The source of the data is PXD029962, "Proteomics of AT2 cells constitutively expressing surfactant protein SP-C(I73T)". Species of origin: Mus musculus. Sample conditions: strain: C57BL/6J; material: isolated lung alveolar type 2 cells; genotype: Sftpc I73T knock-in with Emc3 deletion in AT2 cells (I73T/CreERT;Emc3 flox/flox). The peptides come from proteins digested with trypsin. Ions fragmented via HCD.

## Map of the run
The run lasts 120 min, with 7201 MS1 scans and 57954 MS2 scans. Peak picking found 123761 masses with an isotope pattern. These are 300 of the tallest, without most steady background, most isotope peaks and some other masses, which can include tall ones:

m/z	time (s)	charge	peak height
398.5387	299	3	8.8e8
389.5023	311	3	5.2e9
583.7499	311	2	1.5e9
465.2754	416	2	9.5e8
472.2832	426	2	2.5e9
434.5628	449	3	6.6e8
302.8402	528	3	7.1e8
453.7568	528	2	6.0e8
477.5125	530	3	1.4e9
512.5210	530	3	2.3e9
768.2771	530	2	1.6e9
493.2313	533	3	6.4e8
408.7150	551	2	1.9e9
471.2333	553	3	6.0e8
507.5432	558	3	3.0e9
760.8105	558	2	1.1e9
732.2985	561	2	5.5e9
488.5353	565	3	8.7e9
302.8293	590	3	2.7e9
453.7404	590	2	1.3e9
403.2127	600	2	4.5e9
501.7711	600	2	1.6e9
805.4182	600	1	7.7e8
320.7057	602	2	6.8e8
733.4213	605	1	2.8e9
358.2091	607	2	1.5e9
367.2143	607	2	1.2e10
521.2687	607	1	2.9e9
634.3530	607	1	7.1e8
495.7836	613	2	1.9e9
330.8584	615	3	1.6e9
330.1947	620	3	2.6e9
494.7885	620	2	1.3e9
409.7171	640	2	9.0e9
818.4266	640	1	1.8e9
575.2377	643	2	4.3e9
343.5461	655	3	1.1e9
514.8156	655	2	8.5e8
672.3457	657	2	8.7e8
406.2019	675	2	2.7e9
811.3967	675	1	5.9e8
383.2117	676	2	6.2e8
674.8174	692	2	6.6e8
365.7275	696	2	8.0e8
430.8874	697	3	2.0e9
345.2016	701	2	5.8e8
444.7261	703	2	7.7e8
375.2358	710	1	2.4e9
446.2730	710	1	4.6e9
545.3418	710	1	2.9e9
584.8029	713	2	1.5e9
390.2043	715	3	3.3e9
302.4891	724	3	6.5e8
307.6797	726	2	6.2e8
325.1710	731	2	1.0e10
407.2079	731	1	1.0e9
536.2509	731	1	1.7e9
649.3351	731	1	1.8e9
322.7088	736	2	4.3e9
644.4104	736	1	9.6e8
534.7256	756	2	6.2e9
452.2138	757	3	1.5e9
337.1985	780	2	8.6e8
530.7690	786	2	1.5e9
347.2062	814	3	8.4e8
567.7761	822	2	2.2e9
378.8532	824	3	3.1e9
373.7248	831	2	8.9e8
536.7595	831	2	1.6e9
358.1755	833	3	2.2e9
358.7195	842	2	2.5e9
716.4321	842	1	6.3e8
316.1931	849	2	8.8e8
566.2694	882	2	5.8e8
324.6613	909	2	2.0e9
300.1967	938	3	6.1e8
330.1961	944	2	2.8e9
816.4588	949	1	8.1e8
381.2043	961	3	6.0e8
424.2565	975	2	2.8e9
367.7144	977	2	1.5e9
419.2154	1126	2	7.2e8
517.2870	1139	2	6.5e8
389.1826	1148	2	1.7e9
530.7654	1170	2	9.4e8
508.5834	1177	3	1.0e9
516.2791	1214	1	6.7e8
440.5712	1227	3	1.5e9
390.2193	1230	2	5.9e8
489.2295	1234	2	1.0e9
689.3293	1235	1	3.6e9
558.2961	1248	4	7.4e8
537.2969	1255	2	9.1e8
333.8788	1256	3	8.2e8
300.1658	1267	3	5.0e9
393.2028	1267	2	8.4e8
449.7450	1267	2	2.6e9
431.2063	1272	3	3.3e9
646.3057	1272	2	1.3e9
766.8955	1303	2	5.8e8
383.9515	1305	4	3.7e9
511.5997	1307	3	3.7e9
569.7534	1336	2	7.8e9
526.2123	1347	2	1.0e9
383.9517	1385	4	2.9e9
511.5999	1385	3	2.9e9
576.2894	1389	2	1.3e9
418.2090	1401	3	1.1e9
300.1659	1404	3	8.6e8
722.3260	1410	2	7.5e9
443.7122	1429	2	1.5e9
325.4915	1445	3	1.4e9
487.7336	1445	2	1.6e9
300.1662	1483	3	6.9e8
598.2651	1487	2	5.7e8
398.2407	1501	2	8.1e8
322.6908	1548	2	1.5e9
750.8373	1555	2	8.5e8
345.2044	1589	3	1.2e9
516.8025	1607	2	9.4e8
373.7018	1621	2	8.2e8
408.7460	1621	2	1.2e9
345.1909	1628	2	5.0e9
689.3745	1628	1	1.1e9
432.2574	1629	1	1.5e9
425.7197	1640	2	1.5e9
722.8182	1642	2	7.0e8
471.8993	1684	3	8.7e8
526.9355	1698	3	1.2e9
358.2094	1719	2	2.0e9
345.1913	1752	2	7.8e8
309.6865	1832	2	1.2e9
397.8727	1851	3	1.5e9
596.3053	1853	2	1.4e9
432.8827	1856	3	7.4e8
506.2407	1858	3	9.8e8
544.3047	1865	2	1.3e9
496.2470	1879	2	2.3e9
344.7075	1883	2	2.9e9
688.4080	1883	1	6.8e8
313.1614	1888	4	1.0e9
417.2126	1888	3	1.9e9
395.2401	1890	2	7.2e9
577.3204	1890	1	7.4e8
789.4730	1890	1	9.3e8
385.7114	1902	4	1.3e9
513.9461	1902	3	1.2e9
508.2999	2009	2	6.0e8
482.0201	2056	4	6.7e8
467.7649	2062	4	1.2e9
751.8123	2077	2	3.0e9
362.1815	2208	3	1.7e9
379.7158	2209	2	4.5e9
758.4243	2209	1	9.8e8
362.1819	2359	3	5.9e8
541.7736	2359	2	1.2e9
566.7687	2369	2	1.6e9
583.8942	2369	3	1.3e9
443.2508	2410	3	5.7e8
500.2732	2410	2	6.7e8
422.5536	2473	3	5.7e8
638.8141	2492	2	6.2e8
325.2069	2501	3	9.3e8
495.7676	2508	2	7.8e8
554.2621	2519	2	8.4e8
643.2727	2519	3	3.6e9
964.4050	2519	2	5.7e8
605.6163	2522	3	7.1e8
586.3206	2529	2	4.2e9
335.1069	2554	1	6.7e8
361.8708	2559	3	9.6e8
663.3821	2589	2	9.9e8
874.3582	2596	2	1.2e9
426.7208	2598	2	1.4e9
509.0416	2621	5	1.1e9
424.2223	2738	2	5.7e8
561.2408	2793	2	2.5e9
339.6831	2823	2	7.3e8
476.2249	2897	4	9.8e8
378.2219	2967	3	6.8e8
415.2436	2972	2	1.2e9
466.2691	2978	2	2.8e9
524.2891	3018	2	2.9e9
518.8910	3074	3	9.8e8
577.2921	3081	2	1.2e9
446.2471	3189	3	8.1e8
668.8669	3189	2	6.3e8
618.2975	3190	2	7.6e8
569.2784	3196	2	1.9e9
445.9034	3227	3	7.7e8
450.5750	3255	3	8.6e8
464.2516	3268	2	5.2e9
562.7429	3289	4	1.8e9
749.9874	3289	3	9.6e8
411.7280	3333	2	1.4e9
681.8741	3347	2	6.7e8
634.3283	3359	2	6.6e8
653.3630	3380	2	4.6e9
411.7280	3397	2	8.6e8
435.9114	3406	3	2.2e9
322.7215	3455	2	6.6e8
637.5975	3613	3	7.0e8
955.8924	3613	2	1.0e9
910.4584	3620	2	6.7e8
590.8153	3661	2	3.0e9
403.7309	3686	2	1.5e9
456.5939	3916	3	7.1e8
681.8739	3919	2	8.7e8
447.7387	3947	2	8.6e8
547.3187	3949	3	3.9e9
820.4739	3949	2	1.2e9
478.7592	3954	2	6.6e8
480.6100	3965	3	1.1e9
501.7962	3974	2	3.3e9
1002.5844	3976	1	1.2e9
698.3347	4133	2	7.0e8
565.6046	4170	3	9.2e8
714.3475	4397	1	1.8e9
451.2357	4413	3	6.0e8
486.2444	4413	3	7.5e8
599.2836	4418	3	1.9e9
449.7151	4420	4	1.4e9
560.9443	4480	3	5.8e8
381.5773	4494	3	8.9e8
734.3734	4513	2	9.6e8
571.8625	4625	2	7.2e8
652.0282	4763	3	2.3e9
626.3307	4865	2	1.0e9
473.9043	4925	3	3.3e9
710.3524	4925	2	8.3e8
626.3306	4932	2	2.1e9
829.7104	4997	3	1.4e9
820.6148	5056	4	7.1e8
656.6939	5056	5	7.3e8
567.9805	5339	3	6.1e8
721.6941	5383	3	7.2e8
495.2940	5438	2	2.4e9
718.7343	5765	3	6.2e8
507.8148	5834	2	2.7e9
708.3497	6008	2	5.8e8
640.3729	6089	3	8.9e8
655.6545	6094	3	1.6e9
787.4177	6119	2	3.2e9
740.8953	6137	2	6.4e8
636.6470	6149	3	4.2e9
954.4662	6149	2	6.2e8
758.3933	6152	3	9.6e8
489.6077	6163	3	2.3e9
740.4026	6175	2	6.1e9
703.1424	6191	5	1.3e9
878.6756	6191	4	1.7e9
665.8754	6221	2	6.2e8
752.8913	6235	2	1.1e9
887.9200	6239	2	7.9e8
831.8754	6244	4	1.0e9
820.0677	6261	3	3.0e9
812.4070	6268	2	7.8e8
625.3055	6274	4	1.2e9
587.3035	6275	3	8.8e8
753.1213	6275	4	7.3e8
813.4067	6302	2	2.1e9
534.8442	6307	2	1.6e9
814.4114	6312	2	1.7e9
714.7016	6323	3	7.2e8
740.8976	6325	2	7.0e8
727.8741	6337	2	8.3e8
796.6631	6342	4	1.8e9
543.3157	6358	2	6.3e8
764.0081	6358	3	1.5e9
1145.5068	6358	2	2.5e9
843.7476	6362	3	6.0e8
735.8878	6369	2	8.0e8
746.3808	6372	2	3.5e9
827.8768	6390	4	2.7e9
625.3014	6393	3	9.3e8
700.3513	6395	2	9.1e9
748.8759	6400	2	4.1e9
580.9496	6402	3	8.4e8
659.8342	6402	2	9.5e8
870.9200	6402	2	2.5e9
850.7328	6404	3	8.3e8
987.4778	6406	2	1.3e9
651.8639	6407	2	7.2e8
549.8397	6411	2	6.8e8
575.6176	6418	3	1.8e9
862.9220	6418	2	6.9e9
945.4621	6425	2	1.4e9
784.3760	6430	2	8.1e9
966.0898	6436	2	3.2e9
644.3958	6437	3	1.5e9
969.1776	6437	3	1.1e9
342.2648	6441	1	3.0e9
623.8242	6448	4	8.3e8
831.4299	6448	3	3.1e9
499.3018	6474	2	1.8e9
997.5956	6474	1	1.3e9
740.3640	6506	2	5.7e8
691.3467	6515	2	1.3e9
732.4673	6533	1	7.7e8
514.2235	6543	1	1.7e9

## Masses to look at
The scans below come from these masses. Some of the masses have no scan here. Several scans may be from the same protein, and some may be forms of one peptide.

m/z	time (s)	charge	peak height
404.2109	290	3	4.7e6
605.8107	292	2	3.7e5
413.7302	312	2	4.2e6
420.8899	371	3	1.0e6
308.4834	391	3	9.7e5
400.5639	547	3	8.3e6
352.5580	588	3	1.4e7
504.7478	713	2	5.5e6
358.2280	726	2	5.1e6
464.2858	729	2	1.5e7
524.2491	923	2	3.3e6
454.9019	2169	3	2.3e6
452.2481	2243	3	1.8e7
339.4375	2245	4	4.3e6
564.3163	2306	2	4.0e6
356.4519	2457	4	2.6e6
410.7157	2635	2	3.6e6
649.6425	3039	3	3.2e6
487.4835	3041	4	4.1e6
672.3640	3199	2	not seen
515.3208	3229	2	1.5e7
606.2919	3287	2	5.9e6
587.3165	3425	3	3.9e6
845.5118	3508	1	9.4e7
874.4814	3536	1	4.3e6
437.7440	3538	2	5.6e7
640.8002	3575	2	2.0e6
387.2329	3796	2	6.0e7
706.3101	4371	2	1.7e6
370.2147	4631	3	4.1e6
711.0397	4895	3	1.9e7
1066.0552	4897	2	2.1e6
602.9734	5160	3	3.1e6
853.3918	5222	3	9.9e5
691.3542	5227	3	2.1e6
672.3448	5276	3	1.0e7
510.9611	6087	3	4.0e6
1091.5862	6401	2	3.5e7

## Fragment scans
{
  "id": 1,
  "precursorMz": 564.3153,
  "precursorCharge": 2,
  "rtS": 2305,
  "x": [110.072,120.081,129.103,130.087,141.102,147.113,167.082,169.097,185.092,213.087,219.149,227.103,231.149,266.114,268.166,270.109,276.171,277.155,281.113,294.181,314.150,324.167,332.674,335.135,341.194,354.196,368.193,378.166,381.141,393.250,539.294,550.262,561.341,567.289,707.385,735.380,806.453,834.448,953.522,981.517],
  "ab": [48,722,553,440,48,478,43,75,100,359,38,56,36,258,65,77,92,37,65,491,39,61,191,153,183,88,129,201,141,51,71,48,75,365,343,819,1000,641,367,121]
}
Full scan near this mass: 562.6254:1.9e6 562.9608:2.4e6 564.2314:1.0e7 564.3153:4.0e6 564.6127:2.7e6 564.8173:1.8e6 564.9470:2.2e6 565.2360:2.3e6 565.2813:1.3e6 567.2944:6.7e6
Assigned peaks:
147.113,y1
294.181,y2
393.250,y3
561.341,y5
185.092,b2
341.194,b3
567.289,b5
332.674,b6++
735.380,b7
368.193,b7++
834.448,b8
981.517,b9
129.103,y1-H2O
130.087,y1-NH3
276.171,y2-H2O
277.155,y2-NH3
167.082,b2-H2O
324.167,b3-NH3
550.262,b5-NH3
539.294,a5
707.385,a7
806.453,a8
953.522,a9
141.102,PA-CO internal
169.097,PA internal
227.103,PE internal
268.166,PAV internal
120.081,imm(F)
Possible identities: {"PSRPEPAVFK": "99%"}
Source protein: Thiosulfate sulfurtransferase (Tst, P52196)

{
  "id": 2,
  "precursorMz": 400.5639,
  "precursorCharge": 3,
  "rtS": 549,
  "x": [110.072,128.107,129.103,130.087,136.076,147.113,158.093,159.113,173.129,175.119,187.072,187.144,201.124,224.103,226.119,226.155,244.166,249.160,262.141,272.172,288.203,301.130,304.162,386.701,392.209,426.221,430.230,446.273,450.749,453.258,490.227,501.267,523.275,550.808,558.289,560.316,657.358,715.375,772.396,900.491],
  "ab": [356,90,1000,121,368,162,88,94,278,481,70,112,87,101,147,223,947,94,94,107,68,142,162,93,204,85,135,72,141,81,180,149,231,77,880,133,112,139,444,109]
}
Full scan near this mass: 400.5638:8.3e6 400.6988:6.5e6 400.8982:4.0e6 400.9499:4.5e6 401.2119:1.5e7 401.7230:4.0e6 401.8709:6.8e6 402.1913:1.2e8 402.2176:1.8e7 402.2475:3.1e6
Assigned peaks:
175.119,y1
304.162,y2
490.227,y4
715.375,y6
772.396,y7
386.701,y7++
900.491,y8
450.749,y8++
550.808,y10++
201.124,b2
158.093,y1-NH3
173.129,a2
Possible identities: {"VTVKGPKGEER": "99%"}
Source protein: Filamin-A (Flna, Q8BTM8)

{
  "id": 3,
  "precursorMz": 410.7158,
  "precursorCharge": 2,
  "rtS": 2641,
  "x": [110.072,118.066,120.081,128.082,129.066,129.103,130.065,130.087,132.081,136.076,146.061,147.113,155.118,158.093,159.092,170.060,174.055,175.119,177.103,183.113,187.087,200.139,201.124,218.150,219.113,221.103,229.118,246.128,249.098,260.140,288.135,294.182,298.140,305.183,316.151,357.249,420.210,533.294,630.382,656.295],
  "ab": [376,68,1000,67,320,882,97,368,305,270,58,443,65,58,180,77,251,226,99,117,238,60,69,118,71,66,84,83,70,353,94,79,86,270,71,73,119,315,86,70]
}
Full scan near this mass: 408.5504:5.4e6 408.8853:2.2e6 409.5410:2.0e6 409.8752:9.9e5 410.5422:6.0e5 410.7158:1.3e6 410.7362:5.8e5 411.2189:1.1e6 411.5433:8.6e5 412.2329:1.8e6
Assigned peaks:
147.113,y1
218.150,y2
305.183,y3
420.210,y4
533.294,y5
288.135,b2
129.103,y1-H2O
130.087,y1-NH3
200.139,y2-H2O
201.124,y2-NH3
260.140,a2
298.140,LDS-H2O internal
316.151,LDS internal
159.092,imm(W)
Possible identities: {"TWLDSAK": "99%"}
Source protein: Protein 4.1 (Epb41, P48193)

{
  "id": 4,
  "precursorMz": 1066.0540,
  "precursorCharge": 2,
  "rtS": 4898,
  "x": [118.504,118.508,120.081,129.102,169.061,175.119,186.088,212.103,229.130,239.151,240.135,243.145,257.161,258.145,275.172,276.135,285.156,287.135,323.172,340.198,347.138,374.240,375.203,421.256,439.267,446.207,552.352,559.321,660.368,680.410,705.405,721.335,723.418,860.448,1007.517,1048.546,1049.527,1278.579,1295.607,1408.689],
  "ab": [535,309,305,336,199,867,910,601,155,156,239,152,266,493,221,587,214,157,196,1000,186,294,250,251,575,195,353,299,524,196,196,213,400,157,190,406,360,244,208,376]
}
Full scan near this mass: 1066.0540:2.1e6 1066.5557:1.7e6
Assigned peaks:
275.172,y2
374.240,y3
559.321,y5
660.368,y6
860.448,y8
1007.517,y9
1295.607,y11
1408.689,y12
186.088,b2
285.156,b3
723.418,b7
129.102,y1-H2O
258.145,y2-NH3
1278.579,y11-NH3
169.061,b2-NH3
705.405,b7-H2O
257.161,a3
287.135,TGQ internal
340.198,PNK internal
439.267,VPNK internal
552.352,PNKVI internal
680.410,PNKVIQ internal
120.081,imm(F)
Possible identities: {"ANVPNKVIQC[Carbamidomethyl]FAETGQVQK": "99%"}
Source protein: Clathrin heavy chain 1 (Cltc, Q68FD5)

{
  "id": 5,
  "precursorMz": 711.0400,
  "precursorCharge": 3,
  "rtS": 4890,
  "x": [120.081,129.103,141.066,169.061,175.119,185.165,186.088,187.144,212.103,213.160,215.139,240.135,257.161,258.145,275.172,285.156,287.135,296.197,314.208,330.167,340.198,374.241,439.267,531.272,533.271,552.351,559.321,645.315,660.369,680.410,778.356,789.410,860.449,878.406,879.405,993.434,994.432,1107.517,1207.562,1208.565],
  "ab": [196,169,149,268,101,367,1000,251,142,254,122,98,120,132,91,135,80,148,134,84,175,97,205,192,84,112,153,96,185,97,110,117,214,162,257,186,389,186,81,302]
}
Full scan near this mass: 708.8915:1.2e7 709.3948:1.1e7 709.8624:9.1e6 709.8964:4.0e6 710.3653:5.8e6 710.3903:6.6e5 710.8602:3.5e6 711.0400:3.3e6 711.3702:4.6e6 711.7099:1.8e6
The same neutral mass as scan 4, in a different charge state and at about the same time. The peaks in common include scan 4's b2, b3, y2, y3, y5, y6 and y8.
Assigned peaks:
275.172,y2
374.241,y3
559.321,y5
660.369,y6
789.410,y7
860.449,y8
186.088,b2
285.156,b3
129.103,y1-H2O
258.145,y2-NH3
169.061,b2-NH3
257.161,a3
287.135,TGQ internal
340.198,PNK internal
439.267,VPNK internal
552.351,PNKVI internal
680.410,PNKVIQ internal
120.081,imm(F)
Possible identities: {"ANVPNKVIQC[Carbamidomethyl]FAETGQVQK": "90%"}
Source protein: Clathrin heavy chain 1 (Cltc, Q68FD5)

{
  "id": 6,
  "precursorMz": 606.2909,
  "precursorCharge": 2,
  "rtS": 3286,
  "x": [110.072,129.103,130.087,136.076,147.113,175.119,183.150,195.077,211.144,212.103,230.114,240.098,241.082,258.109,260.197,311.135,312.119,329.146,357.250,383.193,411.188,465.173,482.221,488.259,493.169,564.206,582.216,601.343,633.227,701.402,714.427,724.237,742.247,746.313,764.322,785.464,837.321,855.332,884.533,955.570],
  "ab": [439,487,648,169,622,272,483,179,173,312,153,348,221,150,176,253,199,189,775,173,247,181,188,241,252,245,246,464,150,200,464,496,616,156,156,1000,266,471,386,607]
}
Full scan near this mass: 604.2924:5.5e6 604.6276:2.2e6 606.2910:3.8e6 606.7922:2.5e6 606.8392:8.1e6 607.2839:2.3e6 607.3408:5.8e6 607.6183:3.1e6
Assigned peaks:
147.113,y1
260.197,y2
357.250,y3
701.402,y6
582.216,b5
742.247,b6
855.332,b7
129.103,y1-H2O
130.087,y1-NH3
241.082,b2-H2O
493.169,b4-H2O
564.206,b5-H2O
724.237,b6-H2O
837.321,b7-H2O
183.150,IP-CO internal
211.144,IP internal
482.221,HAC[Carbamidomethyl]I internal
110.072,imm(H)
Possible identities: {"EEDHAC[Carbamidomethyl]IPIK": "99%"}
Source protein: Elongation factor 2 (Eef2, P58252)

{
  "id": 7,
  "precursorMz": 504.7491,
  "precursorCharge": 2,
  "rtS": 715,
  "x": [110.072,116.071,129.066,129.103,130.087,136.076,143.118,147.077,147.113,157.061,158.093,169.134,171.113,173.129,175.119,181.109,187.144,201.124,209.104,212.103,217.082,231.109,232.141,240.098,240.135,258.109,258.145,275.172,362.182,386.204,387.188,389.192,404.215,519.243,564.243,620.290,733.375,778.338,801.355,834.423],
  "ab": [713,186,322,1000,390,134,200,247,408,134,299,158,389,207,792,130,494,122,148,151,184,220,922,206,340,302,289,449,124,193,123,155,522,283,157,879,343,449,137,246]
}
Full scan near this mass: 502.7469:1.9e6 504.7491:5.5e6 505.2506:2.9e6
Assigned peaks:
147.113,y1
275.172,y3
404.215,y4
519.243,y5
620.290,y6
733.375,y7
834.423,y8
129.103,y1-H2O
130.087,y1-NH3
201.124,y2-NH3
258.145,y3-NH3
386.204,y4-H2O
387.188,y4-NH3
157.061,b2-H2O
258.109,b3-H2O
147.077,a2
Possible identities: {"SSTLTDEGAK": "99%"}
Source protein: AT-rich interactive domain-containing protein 1A (Arid1a, A2BH40)

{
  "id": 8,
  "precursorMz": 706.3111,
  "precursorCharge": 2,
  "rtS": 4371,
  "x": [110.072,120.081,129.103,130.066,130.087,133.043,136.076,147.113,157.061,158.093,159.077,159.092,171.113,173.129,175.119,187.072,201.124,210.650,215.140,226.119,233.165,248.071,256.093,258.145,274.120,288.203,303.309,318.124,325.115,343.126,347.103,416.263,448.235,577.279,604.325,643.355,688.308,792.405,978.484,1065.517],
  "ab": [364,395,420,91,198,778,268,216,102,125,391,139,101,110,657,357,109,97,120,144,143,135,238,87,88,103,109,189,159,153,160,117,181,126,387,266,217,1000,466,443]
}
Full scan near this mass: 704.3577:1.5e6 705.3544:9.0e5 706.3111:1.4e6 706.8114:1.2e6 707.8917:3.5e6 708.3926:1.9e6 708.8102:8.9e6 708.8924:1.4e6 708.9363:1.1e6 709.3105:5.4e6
Assigned peaks:
175.119,y1
288.203,y2
416.263,y3
604.325,y5
792.405,y7
978.484,y8
1065.517,y9
187.072,b2
347.103,b3
158.093,y1-NH3
159.077,a2
248.071,C[Carbamidomethyl]S internal
274.120,SW internal
133.043,imm(C(cam))
159.092,imm(W)
Possible identities: {"DAC[Carbamidomethyl]SWSTGMQLR": "99%"}
Source protein: Unconventional myosin-Vb (Myo5b, P21271)

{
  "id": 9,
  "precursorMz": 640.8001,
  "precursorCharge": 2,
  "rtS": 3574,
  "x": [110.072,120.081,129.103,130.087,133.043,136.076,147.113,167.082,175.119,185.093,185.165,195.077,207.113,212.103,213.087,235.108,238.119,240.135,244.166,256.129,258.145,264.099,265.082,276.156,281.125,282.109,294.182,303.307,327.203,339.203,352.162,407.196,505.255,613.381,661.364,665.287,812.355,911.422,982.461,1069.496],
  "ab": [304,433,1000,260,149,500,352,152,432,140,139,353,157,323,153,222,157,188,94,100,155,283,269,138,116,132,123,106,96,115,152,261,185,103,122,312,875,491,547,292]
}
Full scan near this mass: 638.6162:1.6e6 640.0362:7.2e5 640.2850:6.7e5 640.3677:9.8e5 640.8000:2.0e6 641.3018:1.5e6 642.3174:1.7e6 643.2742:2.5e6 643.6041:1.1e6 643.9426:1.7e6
Assigned peaks:
175.119,y1
505.255,y4
665.287,y5
812.355,y6
911.422,y7
982.461,y8
1069.496,y9
212.103,b2
195.077,b2-NH3
281.125,b3-H2O
282.109,b3-NH3
352.162,b4-H2O
167.082,PS-H2O internal
185.093,PS internal
238.119,PSA-H2O internal
240.135,SAV-H2O internal
256.129,PSA internal
258.145,SAV internal
120.081,imm(F)
133.043,imm(C(cam))
Possible identities: {"NPSAVFC[Carbamidomethyl]C[Carbamidomethyl]VAR": "99%"}
Source protein: Gamma-glutamylcyclotransferase (Ggct, Q9D7X8)

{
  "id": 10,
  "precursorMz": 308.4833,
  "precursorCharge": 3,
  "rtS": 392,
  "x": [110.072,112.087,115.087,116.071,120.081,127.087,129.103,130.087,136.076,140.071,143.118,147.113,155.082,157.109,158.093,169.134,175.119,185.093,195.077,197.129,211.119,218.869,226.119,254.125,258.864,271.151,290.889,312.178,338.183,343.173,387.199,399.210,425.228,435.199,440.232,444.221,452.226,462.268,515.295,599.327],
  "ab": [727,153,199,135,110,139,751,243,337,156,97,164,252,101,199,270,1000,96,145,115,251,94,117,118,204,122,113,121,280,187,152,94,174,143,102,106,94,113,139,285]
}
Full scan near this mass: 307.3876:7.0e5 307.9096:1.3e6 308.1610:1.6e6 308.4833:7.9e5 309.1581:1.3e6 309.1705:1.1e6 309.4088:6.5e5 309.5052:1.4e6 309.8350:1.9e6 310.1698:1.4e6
Assigned peaks:
175.119,y1
338.183,y2
452.226,y3
343.173,b3
157.109,y1-H2O
158.093,y1-NH3
435.199,y3-NH3
211.119,b2-NH3
112.087,imm(R-NH3)
136.076,imm(Y)
Possible identities: {"ARDENYR": "95%"}
Source protein: Vitamin K epoxide reductase complex subunit 1 (Vkorc1, Q9CRC0)

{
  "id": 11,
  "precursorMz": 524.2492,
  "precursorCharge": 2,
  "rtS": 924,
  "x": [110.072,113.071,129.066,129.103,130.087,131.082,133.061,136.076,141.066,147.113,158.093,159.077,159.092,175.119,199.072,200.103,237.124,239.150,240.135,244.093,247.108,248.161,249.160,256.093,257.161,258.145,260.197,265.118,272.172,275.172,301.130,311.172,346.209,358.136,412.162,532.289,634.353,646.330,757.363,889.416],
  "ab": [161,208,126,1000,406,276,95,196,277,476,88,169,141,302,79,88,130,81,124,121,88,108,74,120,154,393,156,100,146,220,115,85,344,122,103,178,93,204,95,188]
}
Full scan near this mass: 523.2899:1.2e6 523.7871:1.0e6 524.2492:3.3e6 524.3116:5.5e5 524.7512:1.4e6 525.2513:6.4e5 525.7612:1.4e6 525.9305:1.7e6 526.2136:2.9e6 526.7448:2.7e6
Assigned peaks:
147.113,y1
275.172,y2
346.209,y3
532.289,y4
646.330,y5
889.416,y7
159.077,b2
129.103,y1-H2O
130.087,y1-NH3
257.161,y2-H2O
258.145,y2-NH3
757.363,y6-NH3
141.066,b2-H2O
256.093,b3-H2O
131.082,a2
200.103,AQ internal
244.093,DQ internal
301.130,NW internal
358.136,DQN internal
159.092,imm(W)
Possible identities: {"GTDQNWAQK": "99%"}
Source protein: Unconventional myosin-Vb (Myo5b, P21271)

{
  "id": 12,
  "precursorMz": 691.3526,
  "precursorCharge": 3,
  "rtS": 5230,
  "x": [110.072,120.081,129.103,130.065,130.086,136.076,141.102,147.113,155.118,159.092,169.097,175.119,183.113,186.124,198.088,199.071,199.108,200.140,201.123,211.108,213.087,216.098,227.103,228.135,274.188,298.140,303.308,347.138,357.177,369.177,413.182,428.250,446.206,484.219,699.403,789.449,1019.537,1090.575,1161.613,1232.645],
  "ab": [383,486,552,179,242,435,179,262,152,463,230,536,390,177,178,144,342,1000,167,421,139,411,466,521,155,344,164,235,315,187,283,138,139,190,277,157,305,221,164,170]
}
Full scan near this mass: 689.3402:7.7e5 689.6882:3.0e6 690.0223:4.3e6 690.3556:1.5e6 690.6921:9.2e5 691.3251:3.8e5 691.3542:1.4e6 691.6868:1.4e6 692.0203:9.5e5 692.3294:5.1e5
Assigned peaks:
147.113,y1
789.449,y6
1019.537,y8
1090.575,y9
1161.613,y10
1232.645,y11
228.135,b2
357.177,b3
129.103,y1-H2O
130.086,y1-NH3
211.108,b2-NH3
200.140,a2
413.182,PEW internal
484.219,PEWA internal
159.092,imm(W)
Possible identities: {"NLEPEWAAAATEVK[Carbamidomethyl]EQTK": "30%"}
Source protein: Protein disulfide-isomerase A6 (Pdia6, Q922R8), if the peptide is right

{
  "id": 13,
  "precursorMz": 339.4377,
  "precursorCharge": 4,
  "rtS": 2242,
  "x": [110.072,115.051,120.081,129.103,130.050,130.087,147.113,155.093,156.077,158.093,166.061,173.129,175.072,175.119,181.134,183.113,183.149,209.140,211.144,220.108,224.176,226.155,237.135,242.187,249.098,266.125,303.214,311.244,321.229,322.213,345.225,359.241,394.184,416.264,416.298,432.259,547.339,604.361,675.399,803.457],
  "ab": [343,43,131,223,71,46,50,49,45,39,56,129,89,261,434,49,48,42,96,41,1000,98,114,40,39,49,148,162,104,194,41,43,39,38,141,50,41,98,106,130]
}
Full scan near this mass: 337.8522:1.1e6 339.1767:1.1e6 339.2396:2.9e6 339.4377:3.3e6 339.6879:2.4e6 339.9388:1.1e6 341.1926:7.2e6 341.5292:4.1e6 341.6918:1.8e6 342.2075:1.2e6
Assigned peaks:
175.119,y1
303.214,y2
416.298,y3
547.339,y4
604.361,y5
675.399,y6
803.457,y7
158.093,y1-NH3
175.072,a2
394.184,HQAG internal
110.072,imm(H)
Possible identities: {"DSIVHQAGMLKR": "99%"}
Source protein: Actin-related protein 2/3 complex subunit 2 (Arpc2, Q9CVB6)

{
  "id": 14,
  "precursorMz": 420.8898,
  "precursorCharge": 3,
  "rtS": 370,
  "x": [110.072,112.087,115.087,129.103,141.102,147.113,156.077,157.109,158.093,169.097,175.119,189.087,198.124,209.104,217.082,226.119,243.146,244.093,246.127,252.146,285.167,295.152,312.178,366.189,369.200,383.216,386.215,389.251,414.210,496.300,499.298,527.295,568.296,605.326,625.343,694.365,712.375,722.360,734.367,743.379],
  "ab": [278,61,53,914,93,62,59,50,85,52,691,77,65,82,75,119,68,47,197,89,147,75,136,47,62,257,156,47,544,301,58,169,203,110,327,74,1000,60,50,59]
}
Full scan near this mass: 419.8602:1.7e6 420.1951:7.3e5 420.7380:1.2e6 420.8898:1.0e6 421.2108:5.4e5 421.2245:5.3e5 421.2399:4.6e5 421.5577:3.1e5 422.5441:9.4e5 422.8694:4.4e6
Assigned peaks:
147.113,y1
389.251,y3
605.326,y5
734.367,y6
285.167,b2
414.210,b3
527.295,b4
129.103,y1-H2O
386.215,a3
499.298,a4
112.087,imm(R-NH3)
Possible identities: {"RQELESENKK": "99%"}
Source protein: Unconventional myosin-Vb (Myo5b, P21271) (or a close relative)

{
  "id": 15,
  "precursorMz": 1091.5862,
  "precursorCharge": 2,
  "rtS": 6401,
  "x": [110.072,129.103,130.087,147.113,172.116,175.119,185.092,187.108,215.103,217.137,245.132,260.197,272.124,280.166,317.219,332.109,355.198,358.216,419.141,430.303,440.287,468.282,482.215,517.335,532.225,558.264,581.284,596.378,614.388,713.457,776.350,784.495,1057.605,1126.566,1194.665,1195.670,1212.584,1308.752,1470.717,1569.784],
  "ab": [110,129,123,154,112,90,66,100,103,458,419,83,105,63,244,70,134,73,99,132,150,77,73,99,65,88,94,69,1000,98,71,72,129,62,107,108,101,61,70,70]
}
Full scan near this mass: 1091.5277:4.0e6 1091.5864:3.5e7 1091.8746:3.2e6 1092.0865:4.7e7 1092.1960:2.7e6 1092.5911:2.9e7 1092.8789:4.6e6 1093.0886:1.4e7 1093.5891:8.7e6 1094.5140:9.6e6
Assigned peaks:
147.113,y1
260.197,y2
317.219,y3
430.303,y4
517.335,y5
614.388,y6
713.457,y7
784.495,y8
1057.605,y10
1194.665,y11
245.132,b2
358.216,b3
776.350,b7
1212.584,b11
129.103,y1-H2O
130.087,y1-NH3
596.378,y6-H2O
217.137,a2
185.092,PS internal
187.108,DV-CO internal
215.103,DV internal
332.109,SED internal
355.198,AVPS internal
419.141,SSED internal
468.282,PSLGL internal
482.215,HSWA internal
110.072,imm(H)
1195.670,y11 iso1
Possible identities: {"MLISSEDVLHSWAVPSLGLK": "99%"}
Source protein: Cytochrome c oxidase subunit 2 (Mtco2, P00405)

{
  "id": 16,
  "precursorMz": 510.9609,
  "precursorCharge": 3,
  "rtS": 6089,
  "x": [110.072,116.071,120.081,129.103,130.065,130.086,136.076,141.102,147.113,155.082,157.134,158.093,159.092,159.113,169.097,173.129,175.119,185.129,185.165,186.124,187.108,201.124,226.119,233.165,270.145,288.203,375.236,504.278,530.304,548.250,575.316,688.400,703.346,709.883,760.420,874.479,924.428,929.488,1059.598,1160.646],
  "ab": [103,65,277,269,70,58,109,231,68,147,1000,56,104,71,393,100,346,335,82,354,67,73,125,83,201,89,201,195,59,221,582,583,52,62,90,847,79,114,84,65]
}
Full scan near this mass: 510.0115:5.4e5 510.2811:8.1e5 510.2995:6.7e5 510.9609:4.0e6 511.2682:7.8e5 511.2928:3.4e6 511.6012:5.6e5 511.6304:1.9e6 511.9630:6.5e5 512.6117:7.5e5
Assigned peaks:
175.119,y1
288.203,y2
375.236,y3
504.278,y4
575.316,y5
688.400,y6
874.479,y7
1059.598,y8
530.304,y8++
1160.646,y9
185.129,b2
158.093,y1-NH3
157.134,a2
159.113,VS-CO internal
169.097,VS-H2O internal
173.129,SI-CO internal
187.108,VS internal
201.124,SI internal
159.092,imm(W)
Possible identities: {"ALVSTK[Carbamidomethyl]WLAESIR": "90%"}
Source protein: Thiosulfate sulfurtransferase (Tst, P52196)

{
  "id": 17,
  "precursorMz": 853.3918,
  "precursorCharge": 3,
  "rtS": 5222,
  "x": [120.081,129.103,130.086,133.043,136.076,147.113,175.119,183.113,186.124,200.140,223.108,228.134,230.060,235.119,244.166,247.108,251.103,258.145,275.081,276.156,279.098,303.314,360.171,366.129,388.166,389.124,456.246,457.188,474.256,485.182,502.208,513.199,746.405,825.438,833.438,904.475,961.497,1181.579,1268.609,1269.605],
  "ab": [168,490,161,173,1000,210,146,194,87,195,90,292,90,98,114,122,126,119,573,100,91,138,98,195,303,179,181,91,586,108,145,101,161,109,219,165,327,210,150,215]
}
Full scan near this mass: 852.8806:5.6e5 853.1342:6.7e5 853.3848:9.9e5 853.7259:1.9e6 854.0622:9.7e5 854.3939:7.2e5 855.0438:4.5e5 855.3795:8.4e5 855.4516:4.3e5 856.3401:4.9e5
Assigned peaks:
147.113,y1
276.156,y2
474.256,y4
746.405,y7
833.438,y8
904.475,y9
961.497,y10
1181.579,y12
1268.609,y13
228.134,b2
388.166,b3
502.208,b4
129.103,y1-H2O
130.086,y1-NH3
258.145,y2-H2O
456.246,y4-H2O
485.182,b4-NH3
200.140,a2
360.171,a3
186.124,GK internal
223.108,SY-CO internal
251.103,SY internal
275.081,NC[Carbamidomethyl] internal
279.098,YD internal
366.129,SYD internal
389.124,NC[Carbamidomethyl]N internal
513.199,FSYD internal
120.081,imm(F)
133.043,imm(C(cam))
136.076,imm(Y)
1269.605,y13 iso1
Possible identities: {"INC[Carbamidomethyl]NIFSYDYSGYGASSGKPTEK": "99%"}
Source protein: Alpha/beta hydrolase domain-containing protein 17B (Abhd17b, Q7M759)

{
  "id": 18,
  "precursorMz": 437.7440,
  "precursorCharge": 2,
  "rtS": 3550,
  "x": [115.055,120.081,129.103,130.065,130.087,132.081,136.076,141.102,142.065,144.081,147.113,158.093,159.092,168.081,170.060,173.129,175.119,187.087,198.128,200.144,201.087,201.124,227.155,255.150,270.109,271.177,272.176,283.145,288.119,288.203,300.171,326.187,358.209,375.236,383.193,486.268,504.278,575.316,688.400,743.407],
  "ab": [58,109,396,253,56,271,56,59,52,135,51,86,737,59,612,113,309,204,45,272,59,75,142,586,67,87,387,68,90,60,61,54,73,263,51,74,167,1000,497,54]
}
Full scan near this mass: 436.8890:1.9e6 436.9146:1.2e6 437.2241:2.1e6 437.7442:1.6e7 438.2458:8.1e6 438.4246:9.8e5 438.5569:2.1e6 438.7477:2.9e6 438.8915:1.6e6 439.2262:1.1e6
Against scan 16, the neutral mass is about 656.39 Da lighter. Recurring here: that scan's y1, y2, y3, y4, y5 and y6.
Assigned peaks:
175.119,y1
288.203,y2
375.236,y3
504.278,y4
575.316,y5
688.400,y6
300.171,b2
158.093,y1-NH3
271.177,y2-NH3
358.209,y3-NH3
486.268,y4-H2O
272.176,a2
173.129,SI-CO internal
201.087,AE internal
201.124,SI internal
270.109,AES-H2O internal
288.119,AES internal
159.092,imm(W)
Possible identities: {"WLAESIR": "99%"}
Source protein: Thiosulfate sulfurtransferase (Tst, P52196)

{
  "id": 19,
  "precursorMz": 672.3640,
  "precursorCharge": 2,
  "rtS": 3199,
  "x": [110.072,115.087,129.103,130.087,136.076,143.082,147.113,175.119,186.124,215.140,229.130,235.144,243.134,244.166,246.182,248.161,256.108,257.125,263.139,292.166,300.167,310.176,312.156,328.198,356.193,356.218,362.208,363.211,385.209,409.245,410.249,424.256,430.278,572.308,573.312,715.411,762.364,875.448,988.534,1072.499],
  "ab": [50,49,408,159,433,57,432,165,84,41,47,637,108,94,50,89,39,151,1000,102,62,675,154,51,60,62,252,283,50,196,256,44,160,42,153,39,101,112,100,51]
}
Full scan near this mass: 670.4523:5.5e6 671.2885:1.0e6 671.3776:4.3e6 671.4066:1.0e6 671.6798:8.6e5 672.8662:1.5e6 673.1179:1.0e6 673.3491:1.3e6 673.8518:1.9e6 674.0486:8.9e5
Assigned peaks:
147.113,y1
246.182,y2
762.364,y7
875.448,y8
988.534,y9
143.082,b2
257.125,b3
356.193,b4
129.103,y1-H2O
130.087,y1-NH3
115.087,a2
229.130,a3
328.198,a4
Possible identities: {"AANVLLSEQGDVK": "99%"}
Source protein: Serine/threonine-protein kinase 25 (Stk25, Q9Z2W1) (or a close relative)

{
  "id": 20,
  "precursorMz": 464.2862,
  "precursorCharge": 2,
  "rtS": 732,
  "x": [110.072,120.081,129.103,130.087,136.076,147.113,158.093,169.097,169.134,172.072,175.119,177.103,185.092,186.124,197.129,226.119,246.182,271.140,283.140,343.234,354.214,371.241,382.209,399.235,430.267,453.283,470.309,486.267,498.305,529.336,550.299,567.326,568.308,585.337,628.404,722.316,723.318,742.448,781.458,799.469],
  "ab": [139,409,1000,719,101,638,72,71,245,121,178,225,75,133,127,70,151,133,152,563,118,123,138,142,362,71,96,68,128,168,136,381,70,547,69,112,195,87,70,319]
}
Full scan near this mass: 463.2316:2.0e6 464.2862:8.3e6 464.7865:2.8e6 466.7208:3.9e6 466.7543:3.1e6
Assigned peaks:
147.113,y1
246.182,y2
343.234,y3
430.267,y4
529.336,y5
628.404,y6
742.448,y7
799.469,y8
186.124,b2
399.235,b4
498.305,b5
585.337,b6
781.458,b8
129.103,y1-H2O
130.087,y1-NH3
169.097,b2-NH3
283.140,b3-NH3
382.209,b4-NH3
567.326,b6-H2O
568.308,b6-NH3
371.241,a4
470.309,a5
169.134,PV-CO internal
172.072,GN internal
185.092,SP internal
197.129,PV internal
271.140,GNV internal
Possible identities: {"KGNVVSPVK": "99%"}
Source protein: Pro-cathepsin H (Ctsh, P49935)

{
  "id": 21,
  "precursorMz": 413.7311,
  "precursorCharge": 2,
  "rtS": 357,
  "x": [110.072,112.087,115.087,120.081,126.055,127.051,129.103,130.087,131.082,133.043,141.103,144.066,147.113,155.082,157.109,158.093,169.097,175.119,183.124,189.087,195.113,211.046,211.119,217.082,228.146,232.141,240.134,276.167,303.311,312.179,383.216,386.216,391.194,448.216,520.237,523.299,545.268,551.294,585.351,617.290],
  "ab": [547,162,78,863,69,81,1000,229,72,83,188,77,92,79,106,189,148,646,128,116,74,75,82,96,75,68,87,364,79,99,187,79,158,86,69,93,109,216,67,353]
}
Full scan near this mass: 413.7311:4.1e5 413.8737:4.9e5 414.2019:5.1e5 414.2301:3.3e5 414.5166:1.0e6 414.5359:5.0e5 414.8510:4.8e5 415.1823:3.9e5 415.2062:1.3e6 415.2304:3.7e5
Assigned peaks:
175.119,y1
276.167,y2
228.146,b2
551.294,b5
157.109,y1-H2O
158.093,y1-NH3
211.119,b2-NH3
523.299,a5
112.087,imm(R-NH3)
Possible identities: {"RAPPETR": "90%"}
Source protein: Thiosulfate sulfurtransferase (Tst, P52196)

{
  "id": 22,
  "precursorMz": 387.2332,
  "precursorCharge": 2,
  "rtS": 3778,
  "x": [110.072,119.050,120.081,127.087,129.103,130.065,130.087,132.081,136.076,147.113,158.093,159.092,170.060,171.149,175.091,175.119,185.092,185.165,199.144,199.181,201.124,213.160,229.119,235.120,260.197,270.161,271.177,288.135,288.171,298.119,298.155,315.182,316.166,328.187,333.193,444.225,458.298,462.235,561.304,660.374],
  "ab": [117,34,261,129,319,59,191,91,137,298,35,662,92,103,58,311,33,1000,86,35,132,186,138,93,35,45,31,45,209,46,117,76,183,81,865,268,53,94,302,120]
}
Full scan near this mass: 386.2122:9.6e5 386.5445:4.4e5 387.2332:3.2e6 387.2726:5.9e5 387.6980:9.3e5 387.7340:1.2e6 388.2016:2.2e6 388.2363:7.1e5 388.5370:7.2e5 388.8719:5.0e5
Assigned peaks:
147.113,y1
260.197,y2
458.298,y4
316.166,b3
129.103,y1-H2O
130.087,y1-NH3
298.155,b3-H2O
175.091,a2
288.171,a3
Possible identities: {"AMLPTLK": "65%", "LVVADTR": "10%"}
Source protein: Protein diaphanous homolog 2 (Diaph2, O70566), if the peptide is right

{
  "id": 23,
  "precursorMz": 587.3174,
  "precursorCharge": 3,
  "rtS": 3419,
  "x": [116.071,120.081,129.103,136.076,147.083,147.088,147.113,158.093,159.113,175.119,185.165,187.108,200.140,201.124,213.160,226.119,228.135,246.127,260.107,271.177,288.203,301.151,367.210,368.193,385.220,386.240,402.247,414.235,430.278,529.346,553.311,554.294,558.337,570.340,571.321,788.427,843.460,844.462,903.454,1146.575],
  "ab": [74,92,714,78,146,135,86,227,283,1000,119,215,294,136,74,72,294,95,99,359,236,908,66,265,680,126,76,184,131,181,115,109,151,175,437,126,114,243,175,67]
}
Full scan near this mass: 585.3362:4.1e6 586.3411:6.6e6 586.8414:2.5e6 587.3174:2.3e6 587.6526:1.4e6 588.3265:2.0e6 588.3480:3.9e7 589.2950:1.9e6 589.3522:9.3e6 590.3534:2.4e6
Assigned peaks:
175.119,y1
288.203,y2
430.278,y4
529.346,y5
788.427,y8
903.454,y9
1146.575,y11
158.093,y1-NH3
271.177,y2-NH3
Possible identities: {"IKVC[Carbamidomethyl]IDKDSGDVAALR": "90%"}
Source protein: Signal transducer and activator of transcription 3 (Stat3, P42227)

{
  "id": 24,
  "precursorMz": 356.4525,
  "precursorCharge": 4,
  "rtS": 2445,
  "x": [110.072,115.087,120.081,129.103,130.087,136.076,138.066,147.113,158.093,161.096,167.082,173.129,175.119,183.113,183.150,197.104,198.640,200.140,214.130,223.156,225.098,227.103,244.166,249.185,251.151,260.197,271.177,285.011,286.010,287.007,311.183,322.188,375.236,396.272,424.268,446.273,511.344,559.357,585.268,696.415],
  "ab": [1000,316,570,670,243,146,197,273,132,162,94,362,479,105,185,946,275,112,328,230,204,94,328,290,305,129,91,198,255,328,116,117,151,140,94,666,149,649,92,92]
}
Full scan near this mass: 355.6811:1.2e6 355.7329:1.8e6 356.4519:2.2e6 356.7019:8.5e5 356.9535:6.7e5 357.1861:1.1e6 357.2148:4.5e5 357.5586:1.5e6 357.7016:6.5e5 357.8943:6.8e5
Assigned peaks:
175.119,y1
375.236,y3
446.273,y4
559.357,y5
696.415,y6
214.130,b2
311.183,b3
424.268,b4
158.093,y1-NH3
271.177,y2-NH3
197.104,b2-NH3
396.272,a4
223.156,HI-CO internal
225.098,SH internal
251.151,HI internal
322.188,HIA internal
110.072,imm(H)
Possible identities: {"GRPLDTSHIASIR": "99%"}
Source protein: 5-oxoprolinase (Oplah, Q8K010)

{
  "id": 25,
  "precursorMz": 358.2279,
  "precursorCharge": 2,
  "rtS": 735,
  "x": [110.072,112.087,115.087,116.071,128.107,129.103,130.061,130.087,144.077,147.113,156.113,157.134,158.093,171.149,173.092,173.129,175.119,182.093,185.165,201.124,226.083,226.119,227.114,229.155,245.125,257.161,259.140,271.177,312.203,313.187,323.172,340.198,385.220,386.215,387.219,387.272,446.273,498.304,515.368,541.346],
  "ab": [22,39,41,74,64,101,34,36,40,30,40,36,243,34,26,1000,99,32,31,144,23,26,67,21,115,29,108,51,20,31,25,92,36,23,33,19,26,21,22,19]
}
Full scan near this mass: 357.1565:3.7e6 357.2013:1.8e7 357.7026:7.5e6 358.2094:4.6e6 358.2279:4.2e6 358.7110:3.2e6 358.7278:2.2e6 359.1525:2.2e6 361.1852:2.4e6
Assigned peaks:
147.113,y1
271.177,b3
498.304,b5
129.103,y1-H2O
130.087,y1-NH3
201.124,y2-NH3
Possible identities: {"KAAVQAK": "50%"}
Source protein: DNA ligase 3 (Lig3, P97386), if the peptide is right

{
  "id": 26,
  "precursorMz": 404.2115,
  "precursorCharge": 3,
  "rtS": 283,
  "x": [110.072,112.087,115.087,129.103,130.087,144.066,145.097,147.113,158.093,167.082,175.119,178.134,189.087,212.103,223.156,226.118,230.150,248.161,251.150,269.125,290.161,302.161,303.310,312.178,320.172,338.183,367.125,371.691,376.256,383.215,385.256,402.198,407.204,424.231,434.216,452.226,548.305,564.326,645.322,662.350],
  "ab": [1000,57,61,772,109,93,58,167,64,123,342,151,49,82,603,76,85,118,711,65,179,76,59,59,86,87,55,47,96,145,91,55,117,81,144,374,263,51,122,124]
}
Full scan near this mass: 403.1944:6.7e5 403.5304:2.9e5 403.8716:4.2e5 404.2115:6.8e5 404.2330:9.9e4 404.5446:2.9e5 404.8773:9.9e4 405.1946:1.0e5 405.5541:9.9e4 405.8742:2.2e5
Assigned peaks:
147.113,y1
248.161,y2
376.256,y3
548.305,y5
662.350,y6
251.150,b2
338.183,b3
452.226,b4
129.103,y1-H2O
130.087,y1-NH3
230.150,y2-H2O
371.691,y7-NH3++
320.172,b3-H2O
434.216,b4-H2O
223.156,a2
424.231,a4
212.103,NP internal
269.125,PNG internal
402.198,GDKT internal
110.072,imm(H)
Possible identities: {"HISNPNGDKTK": "99%"}
Source protein: Actin-related protein 2/3 complex subunit 2 (Arpc2, Q9CVB6)

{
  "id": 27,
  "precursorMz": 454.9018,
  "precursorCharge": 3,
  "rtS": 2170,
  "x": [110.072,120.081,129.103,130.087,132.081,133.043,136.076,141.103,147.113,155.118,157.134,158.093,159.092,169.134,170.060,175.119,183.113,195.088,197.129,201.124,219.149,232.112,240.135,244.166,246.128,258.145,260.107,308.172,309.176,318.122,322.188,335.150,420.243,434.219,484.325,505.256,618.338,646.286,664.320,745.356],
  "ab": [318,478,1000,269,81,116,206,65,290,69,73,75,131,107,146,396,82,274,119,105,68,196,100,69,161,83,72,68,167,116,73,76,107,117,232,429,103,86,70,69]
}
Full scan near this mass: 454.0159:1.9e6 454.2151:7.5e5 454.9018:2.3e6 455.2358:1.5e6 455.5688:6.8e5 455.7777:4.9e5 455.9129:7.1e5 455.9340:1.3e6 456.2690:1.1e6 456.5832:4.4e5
Assigned peaks:
175.119,y1
335.150,y2
434.219,y3
505.256,y4
618.338,y5
260.107,b2
646.286,b5
745.356,b6
158.093,y1-NH3
318.122,y2-NH3
133.043,a1
232.112,a2
Possible identities: {"C[Carbamidomethyl]VEKEVIAVC[Carbamidomethyl]R": "99%"}
Source protein: X-ray repair cross-complementing protein 6 (Xrcc6, A0A0R4J187)

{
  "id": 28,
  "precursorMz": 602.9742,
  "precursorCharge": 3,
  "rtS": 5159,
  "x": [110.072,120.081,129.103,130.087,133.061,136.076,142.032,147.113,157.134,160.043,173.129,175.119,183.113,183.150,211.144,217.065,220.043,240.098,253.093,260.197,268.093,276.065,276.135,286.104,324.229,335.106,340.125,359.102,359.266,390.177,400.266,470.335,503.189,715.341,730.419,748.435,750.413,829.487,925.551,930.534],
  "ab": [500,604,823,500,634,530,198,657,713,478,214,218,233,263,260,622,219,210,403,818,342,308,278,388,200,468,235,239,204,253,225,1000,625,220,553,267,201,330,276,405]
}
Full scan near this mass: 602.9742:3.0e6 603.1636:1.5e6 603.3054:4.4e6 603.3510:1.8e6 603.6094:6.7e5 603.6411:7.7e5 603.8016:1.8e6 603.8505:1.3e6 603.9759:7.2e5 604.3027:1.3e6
Assigned peaks:
147.113,y1
260.197,y2
359.266,y3
748.435,y6
503.189,b4
715.341,b6
129.103,y1-H2O
130.087,y1-NH3
340.125,SHD internal
390.177,QNF internal
110.072,imm(H)
120.081,imm(F)
136.076,imm(Y)
Possible identities: {"YSHDVLSEQNFQVLK": "90%"}
Source protein: Zinc finger CCCH-type antiviral protein 1 (Zc3hav1, Q3UPF5)
Likely co-fragmented peptide: DC[Carbamidomethyl]TVEMPILK (2+), giving b2 276.065, y4 470.335, y6 730.419, y7 829.487, y8 930.534

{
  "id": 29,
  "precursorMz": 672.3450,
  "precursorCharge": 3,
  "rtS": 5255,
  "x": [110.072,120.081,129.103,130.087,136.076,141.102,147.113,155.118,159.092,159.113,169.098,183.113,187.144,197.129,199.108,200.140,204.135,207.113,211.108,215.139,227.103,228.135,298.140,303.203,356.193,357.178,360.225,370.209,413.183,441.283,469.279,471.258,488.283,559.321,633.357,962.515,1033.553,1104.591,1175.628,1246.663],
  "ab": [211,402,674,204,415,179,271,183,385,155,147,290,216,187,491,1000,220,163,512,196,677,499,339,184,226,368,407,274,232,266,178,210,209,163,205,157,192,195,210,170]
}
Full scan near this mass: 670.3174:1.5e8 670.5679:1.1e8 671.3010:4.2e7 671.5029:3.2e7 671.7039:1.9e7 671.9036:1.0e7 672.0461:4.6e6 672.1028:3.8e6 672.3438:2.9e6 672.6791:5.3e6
Assigned peaks:
147.113,y1
633.357,y5
962.515,y8
1033.553,y9
1104.591,y10
1175.628,y11
1246.663,y12
228.135,b2
357.178,b3
129.103,y1-H2O
130.087,y1-NH3
211.108,b2-NH3
200.140,a2
413.183,PEW internal
159.092,imm(W)
Possible identities: {"NLEPEWAAAATEVKEQTK": "99%"}
Source protein: Protein disulfide-isomerase A6 (Pdia6, Q922R8)

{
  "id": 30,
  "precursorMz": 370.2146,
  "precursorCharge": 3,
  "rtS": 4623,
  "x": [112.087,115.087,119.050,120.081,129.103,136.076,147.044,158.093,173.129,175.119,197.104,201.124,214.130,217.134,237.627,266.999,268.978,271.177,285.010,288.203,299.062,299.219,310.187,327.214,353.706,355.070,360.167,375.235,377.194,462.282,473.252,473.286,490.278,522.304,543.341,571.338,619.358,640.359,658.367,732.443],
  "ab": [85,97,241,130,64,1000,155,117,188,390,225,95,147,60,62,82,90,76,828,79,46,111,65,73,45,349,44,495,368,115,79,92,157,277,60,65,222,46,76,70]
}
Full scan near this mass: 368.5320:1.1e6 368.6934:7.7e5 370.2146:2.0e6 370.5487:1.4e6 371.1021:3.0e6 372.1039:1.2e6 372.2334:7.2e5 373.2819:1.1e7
Assigned peaks:
175.119,y1
288.203,y2
375.235,y3
522.304,y4
619.358,y5
732.443,y6
473.286,y8++
377.194,b3
490.278,b4
158.093,y1-NH3
271.177,y2-NH3
360.167,b3-NH3
473.252,b4-NH3
462.282,a4
173.129,SI-CO internal
201.124,SI internal
214.130,GR internal
327.214,GRL internal
112.087,imm(R-NH3)
120.081,imm(F)
136.076,imm(Y)
Possible identities: {"YGRLPFSIR": "99%"}
Source protein: Cytoplasmic aconitate hydratase (Aco1, P28271)

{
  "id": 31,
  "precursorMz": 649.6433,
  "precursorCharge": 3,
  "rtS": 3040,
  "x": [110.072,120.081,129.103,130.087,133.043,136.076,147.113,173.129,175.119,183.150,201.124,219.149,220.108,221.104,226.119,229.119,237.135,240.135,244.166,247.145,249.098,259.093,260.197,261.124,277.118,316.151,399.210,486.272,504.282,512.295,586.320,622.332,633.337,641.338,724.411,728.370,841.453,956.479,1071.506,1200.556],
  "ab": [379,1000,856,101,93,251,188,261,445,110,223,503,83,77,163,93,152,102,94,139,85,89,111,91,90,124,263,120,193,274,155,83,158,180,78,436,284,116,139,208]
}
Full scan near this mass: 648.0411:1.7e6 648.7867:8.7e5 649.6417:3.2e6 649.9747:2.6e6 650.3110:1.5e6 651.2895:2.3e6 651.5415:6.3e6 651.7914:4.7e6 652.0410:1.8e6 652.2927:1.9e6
Assigned peaks:
175.119,y1
399.210,y3
512.295,y4
641.338,y5
728.370,y6
841.453,y7
956.479,y8
1071.506,y9
1200.556,y10
247.145,b2
219.149,a2
173.129,LS-CO internal
201.124,LS internal
229.119,DL internal
259.093,EE internal
277.118,FE internal
316.151,DLS internal
110.072,imm(H)
120.081,imm(F)
Possible identities: {"VFEENKEDDLSELSHR": "99%"}
Source protein: Protein diaphanous homolog 2 (Diaph2, O70566)

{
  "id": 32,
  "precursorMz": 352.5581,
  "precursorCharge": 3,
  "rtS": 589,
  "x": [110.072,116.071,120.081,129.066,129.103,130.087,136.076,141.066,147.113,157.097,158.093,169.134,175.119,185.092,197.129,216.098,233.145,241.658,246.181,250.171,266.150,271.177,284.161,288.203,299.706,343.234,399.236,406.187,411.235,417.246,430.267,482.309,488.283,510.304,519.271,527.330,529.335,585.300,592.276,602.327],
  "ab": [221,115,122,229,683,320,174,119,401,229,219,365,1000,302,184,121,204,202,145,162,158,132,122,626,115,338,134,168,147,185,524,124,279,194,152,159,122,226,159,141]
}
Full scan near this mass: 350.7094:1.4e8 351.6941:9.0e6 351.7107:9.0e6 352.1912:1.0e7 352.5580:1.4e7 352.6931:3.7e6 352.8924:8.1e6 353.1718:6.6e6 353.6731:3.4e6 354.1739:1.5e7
Relative to scan 20, the neutral mass is about 128.09 Da heavier. Recurring here: that scan's y1, y2, y3, y4 and y5. Shifted by that mass: scan 20's b4 to 527.330 (b5 here).
Assigned peaks:
147.113,y1
246.181,y2
343.234,y3
430.267,y4
529.335,y5
129.103,b2++
527.330,b5
130.087,y1-NH3
411.235,b4-NH3
510.304,b5-NH3
266.150,VSP-H2O internal
284.161,VSP internal
399.236,KGNV internal
Possible identities: {"KKGNVVSPVK": "99%"}
Source protein: Pro-cathepsin H (Ctsh, P49935)

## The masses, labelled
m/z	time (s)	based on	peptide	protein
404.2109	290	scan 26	HISNPNGDKTK	Arpc2
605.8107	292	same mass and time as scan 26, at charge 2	HISNPNGDKTK	Arpc2
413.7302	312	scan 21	RAPPETR	Tst
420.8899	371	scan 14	RQELESENKK	Myo5b (or a close relative)
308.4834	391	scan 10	ARDENYR	Vkorc1
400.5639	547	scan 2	VTVKGPKGEER	Flna
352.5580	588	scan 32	KKGNVVSPVK	Ctsh
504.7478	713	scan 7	SSTLTDEGAK	Arid1a
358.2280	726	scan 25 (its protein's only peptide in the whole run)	KAAVQAK (uncertain)	Lig3, if the peptide is right (rests on one peptide)
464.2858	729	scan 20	KGNVVSPVK	Ctsh
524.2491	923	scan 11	GTDQNWAQK	Myo5b
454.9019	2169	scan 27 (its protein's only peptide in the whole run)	C[Carbamidomethyl]VEKEVIAVC[Carbamidomethyl]R	Xrcc6 (rests on one peptide)
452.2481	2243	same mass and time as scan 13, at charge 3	DSIVHQAGMLKR	Arpc2
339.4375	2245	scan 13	DSIVHQAGMLKR	Arpc2
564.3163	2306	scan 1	PSRPEPAVFK	Tst
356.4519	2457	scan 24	GRPLDTSHIASIR	Oplah
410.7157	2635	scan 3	TWLDSAK	Epb41
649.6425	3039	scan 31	VFEENKEDDLSELSHR	Diaph2
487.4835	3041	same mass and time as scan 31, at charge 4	VFEENKEDDLSELSHR	Diaph2
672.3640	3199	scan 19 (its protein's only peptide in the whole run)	AANVLLSEQGDVK	Stk25 (or a close relative) (rests on one peptide)
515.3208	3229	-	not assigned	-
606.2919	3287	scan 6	EEDHAC[Carbamidomethyl]IPIK	Eef2
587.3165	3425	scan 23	IKVC[Carbamidomethyl]IDKDSGDVAALR	Stat3
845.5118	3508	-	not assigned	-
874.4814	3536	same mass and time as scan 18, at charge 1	WLAESIR	Tst
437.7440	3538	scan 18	WLAESIR	Tst
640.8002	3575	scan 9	NPSAVFC[Carbamidomethyl]C[Carbamidomethyl]VAR	Ggct
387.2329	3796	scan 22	AMLPTLK (uncertain)	Diaph2, if the peptide is right
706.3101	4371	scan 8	DAC[Carbamidomethyl]SWSTGMQLR	Myo5b
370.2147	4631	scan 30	YGRLPFSIR	Aco1
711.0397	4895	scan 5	ANVPNKVIQC[Carbamidomethyl]FAETGQVQK	Cltc
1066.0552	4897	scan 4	ANVPNKVIQC[Carbamidomethyl]FAETGQVQK	Cltc
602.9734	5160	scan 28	YSHDVLSEQNFQVLK	Zc3hav1
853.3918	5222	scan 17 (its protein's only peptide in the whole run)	INC[Carbamidomethyl]NIFSYDYSGYGASSGKPTEK	Abhd17b (rests on one peptide)
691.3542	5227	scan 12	NLEPEWAAAATEVK[Carbamidomethyl]EQTK (only a guess)	Pdia6, if the peptide is right
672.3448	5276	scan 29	NLEPEWAAAATEVKEQTK	Pdia6
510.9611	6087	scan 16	ALVSTK[Carbamidomethyl]WLAESIR	Tst
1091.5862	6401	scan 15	MLISSEDVLHSWAVPSLGLK	Mtco2

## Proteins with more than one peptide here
- Scans 1, 16, 18 and 21: 4 peptides of Thiosulfate sulfurtransferase (Tst, P52196). These scans cover residues 9-21, 145-154 and 282-288 of its 297 residues.
- Scans 8, 11 and 14: 3 peptides of Unconventional myosin-Vb (Myo5b, P21271). These scans cover residues 519-527, 1198-1207 and 1672-1683 of its 1818 residues. 1 of the peptides could also come from a close relative.
- Scans 13 and 26: 2 peptides of Actin-related protein 2/3 complex subunit 2 (Arpc2, Q9CVB6). These scans cover residues 44-54 and 107-118 of its 300 residues.
- Scans 20 and 32: 2 peptides of Pro-cathepsin H (Ctsh, P49935). These scans cover residues 122-131 of its 333 residues.